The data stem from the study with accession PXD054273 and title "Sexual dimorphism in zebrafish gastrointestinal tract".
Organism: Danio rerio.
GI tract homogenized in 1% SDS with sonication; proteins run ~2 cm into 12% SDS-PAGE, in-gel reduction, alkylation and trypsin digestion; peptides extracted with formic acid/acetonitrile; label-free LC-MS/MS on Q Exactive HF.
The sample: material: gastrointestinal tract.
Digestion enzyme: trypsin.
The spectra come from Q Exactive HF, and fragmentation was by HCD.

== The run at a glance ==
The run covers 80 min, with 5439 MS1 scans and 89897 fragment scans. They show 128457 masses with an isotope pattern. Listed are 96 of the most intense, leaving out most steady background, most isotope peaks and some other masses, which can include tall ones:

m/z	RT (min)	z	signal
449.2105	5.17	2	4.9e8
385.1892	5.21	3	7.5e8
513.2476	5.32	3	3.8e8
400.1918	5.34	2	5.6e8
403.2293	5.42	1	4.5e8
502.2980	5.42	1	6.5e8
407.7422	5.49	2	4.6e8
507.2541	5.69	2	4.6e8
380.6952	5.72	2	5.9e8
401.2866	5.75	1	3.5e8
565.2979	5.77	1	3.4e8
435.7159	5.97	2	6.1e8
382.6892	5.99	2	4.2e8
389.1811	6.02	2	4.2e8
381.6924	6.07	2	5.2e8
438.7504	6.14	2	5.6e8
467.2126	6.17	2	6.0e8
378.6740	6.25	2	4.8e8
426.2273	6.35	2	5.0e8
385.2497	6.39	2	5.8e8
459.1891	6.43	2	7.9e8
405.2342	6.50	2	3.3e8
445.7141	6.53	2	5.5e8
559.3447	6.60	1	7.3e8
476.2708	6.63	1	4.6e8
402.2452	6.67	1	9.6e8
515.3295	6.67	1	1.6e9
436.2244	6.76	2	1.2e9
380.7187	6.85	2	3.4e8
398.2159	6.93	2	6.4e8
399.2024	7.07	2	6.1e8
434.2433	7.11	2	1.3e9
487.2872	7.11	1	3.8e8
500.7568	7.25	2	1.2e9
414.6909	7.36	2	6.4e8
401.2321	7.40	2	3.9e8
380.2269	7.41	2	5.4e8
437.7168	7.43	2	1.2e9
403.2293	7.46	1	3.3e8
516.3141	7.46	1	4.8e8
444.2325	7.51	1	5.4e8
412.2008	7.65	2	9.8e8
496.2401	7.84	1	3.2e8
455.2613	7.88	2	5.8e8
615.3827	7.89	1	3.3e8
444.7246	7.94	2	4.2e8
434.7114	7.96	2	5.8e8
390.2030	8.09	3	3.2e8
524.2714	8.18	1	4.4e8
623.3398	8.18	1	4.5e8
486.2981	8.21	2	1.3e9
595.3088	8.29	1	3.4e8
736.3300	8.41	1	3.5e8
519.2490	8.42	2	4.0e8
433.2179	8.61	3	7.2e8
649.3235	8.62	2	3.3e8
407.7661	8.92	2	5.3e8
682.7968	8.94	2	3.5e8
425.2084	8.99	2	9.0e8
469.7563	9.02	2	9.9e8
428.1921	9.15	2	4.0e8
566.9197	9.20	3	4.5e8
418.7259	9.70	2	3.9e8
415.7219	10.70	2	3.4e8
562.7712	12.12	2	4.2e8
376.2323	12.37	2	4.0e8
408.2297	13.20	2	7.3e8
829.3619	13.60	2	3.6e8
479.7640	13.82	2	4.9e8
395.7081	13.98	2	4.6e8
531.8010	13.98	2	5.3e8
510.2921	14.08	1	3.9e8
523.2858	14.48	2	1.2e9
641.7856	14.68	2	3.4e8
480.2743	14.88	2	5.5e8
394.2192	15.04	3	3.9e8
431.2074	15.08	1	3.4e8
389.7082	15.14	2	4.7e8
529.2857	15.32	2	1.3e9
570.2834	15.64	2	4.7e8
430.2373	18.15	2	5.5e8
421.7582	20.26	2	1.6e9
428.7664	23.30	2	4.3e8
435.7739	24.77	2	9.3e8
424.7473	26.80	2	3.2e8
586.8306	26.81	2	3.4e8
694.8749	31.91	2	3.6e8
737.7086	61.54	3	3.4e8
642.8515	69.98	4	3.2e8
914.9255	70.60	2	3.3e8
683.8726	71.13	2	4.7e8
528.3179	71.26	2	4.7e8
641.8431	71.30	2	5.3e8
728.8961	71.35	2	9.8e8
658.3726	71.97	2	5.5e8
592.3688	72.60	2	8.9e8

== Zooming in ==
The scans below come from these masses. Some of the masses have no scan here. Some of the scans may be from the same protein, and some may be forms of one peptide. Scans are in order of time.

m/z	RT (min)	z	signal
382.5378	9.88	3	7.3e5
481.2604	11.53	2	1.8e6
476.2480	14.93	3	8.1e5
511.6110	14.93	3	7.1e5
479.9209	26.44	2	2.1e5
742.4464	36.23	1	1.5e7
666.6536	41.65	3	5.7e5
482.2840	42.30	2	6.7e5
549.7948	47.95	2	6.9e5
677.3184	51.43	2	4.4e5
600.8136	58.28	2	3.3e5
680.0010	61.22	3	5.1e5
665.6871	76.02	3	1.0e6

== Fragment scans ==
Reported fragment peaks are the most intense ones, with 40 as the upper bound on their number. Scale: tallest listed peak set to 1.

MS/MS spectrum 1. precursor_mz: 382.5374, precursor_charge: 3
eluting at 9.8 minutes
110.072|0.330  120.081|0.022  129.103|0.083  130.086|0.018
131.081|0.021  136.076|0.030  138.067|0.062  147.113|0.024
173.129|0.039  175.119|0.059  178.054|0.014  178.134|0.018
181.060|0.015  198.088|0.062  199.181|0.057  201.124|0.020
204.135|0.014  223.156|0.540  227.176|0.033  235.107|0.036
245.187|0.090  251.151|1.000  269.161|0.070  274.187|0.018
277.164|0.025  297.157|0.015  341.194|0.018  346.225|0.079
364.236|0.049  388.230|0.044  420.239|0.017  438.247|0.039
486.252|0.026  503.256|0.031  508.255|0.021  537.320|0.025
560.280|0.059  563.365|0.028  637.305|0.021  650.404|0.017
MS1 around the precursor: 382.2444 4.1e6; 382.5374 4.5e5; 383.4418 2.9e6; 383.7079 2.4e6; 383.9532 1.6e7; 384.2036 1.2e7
Top candidate: IKEDVGDNVR at M+1
Confidence: 90%
From: Protein Hook homolog 1 (hook1, Q5TZ80)
Fragment annotation: 175.119 is y1, 560.280 is y5, 388.230 is y3, 503.256 is y4, 486.252 is b4, 274.187 is y2

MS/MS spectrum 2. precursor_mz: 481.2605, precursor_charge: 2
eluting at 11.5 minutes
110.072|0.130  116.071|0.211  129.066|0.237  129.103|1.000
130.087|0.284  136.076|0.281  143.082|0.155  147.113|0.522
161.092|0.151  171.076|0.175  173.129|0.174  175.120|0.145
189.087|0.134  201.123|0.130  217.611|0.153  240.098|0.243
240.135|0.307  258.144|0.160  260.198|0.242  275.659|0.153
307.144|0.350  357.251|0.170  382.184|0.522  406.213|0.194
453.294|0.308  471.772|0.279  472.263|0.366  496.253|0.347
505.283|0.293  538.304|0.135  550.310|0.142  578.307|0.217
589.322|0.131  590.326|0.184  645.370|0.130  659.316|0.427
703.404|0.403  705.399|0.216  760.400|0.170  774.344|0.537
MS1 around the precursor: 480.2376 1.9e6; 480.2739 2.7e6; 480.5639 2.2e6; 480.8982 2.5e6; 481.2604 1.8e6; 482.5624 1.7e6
Top candidate: QQSIVVC(+57.02)K
Confidence: 99%
From: Lymphocyte antigen 75 (ly75, F1QS24)
Fragment annotation: 129.103 is y1-H2O, 147.113 is y1, 472.263 is internal IVVC(+57.02), 307.144 is y2, 505.283 is y4, 130.087 is y1-NH3, 240.098 is b2-NH3, 705.399 is y6, 406.213 is y3, 538.304 is b5-H2O

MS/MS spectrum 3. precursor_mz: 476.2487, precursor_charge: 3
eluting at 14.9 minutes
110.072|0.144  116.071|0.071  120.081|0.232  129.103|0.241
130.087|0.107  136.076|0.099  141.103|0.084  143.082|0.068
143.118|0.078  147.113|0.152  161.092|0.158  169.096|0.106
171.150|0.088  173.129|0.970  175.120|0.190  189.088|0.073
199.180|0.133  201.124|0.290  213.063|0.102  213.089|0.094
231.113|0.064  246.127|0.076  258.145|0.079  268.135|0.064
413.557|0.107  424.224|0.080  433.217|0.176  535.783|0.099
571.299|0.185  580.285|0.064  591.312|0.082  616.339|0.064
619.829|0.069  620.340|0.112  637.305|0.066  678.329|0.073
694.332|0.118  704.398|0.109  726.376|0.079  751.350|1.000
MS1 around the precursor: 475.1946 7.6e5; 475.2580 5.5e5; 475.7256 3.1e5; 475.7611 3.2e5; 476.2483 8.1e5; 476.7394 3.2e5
Top candidate: TSPAAASHLESTVR
Confidence: 90%
From: Peroxisomal membrane protein PEX16 (pex16, Q4QRH7)
Fragment annotation: 175.120 is y1, 571.299 is y11(2+), 161.092 is a2, 110.072 is Imm-H, 704.398 is y6, 413.557 is y12(3+), 535.783 is y10(2+), 591.312 is y5, 258.145 is a3, 189.088 is b2, 619.829 is y12(2+)

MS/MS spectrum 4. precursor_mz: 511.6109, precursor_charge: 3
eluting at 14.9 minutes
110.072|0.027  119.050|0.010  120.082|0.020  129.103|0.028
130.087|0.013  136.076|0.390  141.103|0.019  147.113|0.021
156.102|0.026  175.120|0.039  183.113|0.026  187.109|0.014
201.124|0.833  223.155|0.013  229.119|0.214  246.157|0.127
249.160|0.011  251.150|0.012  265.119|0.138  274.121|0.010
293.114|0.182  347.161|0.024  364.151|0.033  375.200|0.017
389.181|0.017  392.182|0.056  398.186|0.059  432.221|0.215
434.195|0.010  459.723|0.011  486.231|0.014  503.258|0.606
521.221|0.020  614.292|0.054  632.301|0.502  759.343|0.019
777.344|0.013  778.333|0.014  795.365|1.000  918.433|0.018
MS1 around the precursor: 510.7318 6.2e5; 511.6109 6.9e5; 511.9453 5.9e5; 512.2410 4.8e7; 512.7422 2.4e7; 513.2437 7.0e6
Top candidate: HLLQGIDHNSAVTK
Confidence: 60%
Next best: something unlisted - 40%
From: Sterile alpha motif domain-containing protein 9-like (samd9l, F1Q795), if the peptide is right
Fragment annotation: 201.124 is y4-NH3(2+), 129.103 is y1-H2O, 110.072 is Imm-H, 147.113 is y1, 223.155 is a2, 130.087 is y1-NH3, 251.150 is b2

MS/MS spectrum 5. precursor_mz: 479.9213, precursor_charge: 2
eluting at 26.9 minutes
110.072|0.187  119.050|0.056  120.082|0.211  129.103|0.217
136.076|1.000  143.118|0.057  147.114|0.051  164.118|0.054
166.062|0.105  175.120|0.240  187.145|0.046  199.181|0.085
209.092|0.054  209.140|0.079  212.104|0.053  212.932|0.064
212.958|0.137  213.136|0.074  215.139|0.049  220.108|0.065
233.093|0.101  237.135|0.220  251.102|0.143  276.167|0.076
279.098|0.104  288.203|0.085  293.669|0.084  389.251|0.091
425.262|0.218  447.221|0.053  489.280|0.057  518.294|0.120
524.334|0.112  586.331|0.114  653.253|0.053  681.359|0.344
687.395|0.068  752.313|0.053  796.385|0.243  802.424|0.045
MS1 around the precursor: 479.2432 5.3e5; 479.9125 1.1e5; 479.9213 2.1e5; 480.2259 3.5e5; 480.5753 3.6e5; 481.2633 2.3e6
Top candidate: unknown

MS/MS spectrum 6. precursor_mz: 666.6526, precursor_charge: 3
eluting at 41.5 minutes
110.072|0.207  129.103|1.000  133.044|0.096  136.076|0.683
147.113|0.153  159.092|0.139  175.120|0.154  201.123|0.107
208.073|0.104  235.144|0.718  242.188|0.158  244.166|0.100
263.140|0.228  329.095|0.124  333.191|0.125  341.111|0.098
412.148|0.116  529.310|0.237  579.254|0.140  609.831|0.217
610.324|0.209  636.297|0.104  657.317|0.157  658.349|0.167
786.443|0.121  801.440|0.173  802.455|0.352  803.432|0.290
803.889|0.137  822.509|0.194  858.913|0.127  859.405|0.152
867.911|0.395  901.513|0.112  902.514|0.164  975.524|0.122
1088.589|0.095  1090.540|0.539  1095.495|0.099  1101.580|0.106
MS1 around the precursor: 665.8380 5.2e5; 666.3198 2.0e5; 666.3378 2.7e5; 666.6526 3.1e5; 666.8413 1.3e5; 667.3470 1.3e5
Top candidate: YVEGC(+57.02)SSLWEKEPVTGR at M+1
Confidence: 90%
From: Lymphocyte antigen 75 (ly75, F1QS24)
Fragment annotation: 235.144 is a2, 136.076 is Imm-Y, 867.911 is y15(2+), 529.310 is y5, 263.140 is b2, 658.349 is y6, 175.120 is y1, 859.405 is y15-NH3(2+), 159.092 is Imm-W, 858.913 is y15-H2O(2+), 333.191 is y3, 786.443 is y7, 1101.580 is y9, 133.044 is Imm-C(cam)

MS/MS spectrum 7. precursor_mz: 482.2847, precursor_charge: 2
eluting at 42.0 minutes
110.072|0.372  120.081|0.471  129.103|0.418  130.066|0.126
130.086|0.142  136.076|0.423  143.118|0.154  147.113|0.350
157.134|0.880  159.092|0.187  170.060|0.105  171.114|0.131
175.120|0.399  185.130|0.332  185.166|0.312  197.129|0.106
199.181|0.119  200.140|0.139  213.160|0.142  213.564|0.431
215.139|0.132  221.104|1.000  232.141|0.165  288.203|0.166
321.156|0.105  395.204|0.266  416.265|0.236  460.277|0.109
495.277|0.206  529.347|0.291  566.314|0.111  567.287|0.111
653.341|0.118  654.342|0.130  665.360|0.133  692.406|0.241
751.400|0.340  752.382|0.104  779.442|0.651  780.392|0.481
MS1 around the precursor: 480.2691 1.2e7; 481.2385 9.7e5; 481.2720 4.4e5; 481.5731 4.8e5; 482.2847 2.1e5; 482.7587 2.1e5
Top candidate: ALSYLIAGR
Confidence: 99%
From: Peroxisomal membrane protein PEX16 (pex16, Q4QRH7)
Fragment annotation: 157.134 is a2, 779.442 is y7, 136.076 is Imm-Y, 175.120 is y1, 185.130 is b2, 529.347 is y5, 692.406 is y6, 416.265 is y4, 232.141 is y2

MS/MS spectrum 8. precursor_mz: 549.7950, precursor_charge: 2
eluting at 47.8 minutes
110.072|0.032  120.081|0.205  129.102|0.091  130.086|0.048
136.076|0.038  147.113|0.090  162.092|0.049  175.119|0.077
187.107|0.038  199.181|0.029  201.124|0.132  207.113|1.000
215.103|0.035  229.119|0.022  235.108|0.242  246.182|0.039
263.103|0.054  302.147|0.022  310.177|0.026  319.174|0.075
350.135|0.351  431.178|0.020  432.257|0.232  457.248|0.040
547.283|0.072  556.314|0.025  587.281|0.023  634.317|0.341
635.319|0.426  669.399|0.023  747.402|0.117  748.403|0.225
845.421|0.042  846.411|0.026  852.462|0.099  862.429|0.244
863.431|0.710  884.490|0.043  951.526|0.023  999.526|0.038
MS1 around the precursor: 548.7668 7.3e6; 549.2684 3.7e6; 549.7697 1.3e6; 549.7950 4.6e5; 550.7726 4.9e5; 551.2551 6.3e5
Top candidate: VDTNLVFYK
Confidence: 90%
From: Lymphocyte antigen 75 (ly75, F1QS24)
Fragment annotation: 120.081 is Imm-F, 129.102 is y1-H2O, 147.113 is y1, 130.086 is y1-NH3, 884.490 is y7, 457.248 is y3, 187.107 is a2, 136.076 is Imm-Y, 215.103 is b2, 310.177 is y2, 556.314 is y4, 669.399 is y5

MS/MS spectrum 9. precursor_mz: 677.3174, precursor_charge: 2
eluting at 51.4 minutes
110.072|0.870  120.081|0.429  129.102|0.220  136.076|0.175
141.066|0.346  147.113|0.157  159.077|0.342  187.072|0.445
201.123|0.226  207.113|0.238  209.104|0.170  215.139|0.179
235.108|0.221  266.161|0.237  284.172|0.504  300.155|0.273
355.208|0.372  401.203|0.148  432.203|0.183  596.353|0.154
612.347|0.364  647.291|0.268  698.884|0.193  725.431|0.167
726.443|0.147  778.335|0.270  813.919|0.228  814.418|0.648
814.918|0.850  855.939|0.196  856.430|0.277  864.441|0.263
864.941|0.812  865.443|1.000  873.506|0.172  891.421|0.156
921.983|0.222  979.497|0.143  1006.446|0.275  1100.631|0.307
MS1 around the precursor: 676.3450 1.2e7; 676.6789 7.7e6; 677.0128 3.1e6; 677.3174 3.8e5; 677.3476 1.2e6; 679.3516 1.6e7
Top candidate: AYLDLMSQPC(+57.02)R
Confidence: 90%
From: glutathione transferase (gstt2, Q7SXG6)
Fragment annotation: 1006.446 is y8, 778.335 is y6, 647.291 is y5, 207.113 is a2, 235.108 is b2, 432.203 is y3, 136.076 is Imm-Y, 891.421 is y7

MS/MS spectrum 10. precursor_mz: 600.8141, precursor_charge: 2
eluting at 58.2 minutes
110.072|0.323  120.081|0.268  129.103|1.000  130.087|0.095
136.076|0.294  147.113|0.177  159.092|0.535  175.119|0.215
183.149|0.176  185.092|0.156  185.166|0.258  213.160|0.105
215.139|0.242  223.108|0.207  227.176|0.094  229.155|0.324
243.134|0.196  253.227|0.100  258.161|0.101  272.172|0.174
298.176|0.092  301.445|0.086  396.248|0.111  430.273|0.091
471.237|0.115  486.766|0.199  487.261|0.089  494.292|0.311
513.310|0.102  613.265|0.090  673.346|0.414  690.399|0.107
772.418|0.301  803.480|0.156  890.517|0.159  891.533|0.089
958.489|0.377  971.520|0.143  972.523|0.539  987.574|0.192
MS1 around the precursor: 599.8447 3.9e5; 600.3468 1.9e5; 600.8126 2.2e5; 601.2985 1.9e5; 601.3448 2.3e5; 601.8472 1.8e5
Top candidate: LEWVC(+57.02)QIPR
Confidence: 99%
From: Lymphocyte antigen 75 (ly75, F1QS24)
Fragment annotation: 159.092 is Imm-W, 673.346 is y5, 958.489 is y7, 772.418 is y6, 215.139 is a2, 175.119 is y1, 243.134 is b2, 272.172 is y2, 471.237 is y7-NH3(2+), 513.310 is y4

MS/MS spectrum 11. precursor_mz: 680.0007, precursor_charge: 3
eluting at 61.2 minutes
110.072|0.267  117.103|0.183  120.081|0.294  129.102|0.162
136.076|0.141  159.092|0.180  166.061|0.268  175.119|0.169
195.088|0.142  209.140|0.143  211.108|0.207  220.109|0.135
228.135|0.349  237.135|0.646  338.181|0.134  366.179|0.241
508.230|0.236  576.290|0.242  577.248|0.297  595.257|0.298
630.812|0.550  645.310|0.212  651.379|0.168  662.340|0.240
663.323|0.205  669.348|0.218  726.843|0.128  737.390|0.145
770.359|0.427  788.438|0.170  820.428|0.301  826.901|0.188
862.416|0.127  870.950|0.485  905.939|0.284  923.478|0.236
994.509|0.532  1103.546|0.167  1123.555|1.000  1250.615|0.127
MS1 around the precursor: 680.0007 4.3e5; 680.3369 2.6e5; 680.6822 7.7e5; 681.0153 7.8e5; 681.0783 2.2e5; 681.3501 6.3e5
Top candidate: VQSALSDSFDEAHTIVYR
Confidence: 99%
From: glutathione transferase (gstt2, Q7SXG6)
Fragment annotation: 770.359 is y13(2+), 228.135 is b2, 120.081 is Imm-F, 905.939 is y16(2+), 110.072 is Imm-H, 211.108 is b2-NH3, 826.901 is y14(2+), 788.438 is y6, 175.119 is y1, 651.379 is y5, 1103.546 is y9, 136.076 is Imm-Y, 338.181 is y2, 726.843 is y12(2+), 1250.615 is y10, 862.416 is y15(2+)

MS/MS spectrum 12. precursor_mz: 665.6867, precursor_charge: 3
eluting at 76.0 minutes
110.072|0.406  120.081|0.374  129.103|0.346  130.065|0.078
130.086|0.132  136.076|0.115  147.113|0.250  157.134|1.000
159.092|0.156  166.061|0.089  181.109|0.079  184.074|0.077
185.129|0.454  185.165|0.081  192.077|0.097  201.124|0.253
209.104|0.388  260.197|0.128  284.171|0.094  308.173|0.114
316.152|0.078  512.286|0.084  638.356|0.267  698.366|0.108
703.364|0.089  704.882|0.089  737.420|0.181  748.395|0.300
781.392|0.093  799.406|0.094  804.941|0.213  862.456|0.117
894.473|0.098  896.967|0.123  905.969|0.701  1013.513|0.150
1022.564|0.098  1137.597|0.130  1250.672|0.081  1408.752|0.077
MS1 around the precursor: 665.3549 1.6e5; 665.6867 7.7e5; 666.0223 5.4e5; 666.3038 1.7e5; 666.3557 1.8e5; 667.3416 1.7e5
Top candidate: ALSDLSGTLDKLENMFLK
Confidence: 99%
From: glutathione transferase (gstt2, Q7SXG6)
Fragment annotation: 157.134 is a2, 905.969 is y16(2+), 185.129 is b2, 120.081 is Imm-F, 129.103 is y1-H2O, 748.395 is y13(2+), 201.124 is internal LS, 147.113 is y1, 804.941 is y14(2+), 130.086 is y1-NH3, 1137.597 is y9, 260.197 is y2, 896.967 is y16-H2O(2+), 862.456 is y15(2+), 1022.564 is y8, 894.473 is y7, 781.392 is y6, 704.882 is y12(2+), 1250.672 is y10, 316.152 is internal LSD, 1408.752 is y12

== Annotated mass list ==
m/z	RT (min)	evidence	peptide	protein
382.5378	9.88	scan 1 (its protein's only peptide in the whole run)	IKEDVGDNVR at M+1	hook1 (rests on one peptide)
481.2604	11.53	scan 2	QQSIVVC(+57.02)K	ly75
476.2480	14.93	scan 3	TSPAAASHLESTVR	pex16
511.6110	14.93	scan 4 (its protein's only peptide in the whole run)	HLLQGIDHNSAVTK (uncertain)	samd9l, if the peptide is right (rests on one peptide)
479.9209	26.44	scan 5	unknown	-
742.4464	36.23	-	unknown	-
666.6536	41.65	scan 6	YVEGC(+57.02)SSLWEKEPVTGR at M+1	ly75
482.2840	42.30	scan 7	ALSYLIAGR	pex16
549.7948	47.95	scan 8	VDTNLVFYK	ly75
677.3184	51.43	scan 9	AYLDLMSQPC(+57.02)R	gstt2
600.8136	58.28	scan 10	LEWVC(+57.02)QIPR	ly75
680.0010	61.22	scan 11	VQSALSDSFDEAHTIVYR	gstt2
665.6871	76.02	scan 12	ALSDLSGTLDKLENMFLK	gstt2

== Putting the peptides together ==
- Scans 2, 6, 8 and 10: 4 peptides of Lymphocyte antigen 75 (ly75, F1QS24). These scans cover residues 211-227, 515-523, 791-799 and 1368-1375 of its 1726 residues.
- Scans 3 and 7: 2 peptides of Peroxisomal membrane protein PEX16 (pex16, Q4QRH7). These scans cover residues 17-39 of its 335 residues.
- Scans 9, 11 and 12: 3 peptides of glutathione transferase (gstt2, Q7SXG6). These scans cover residues 9-19, 140-157 and 202-219 of its 242 residues.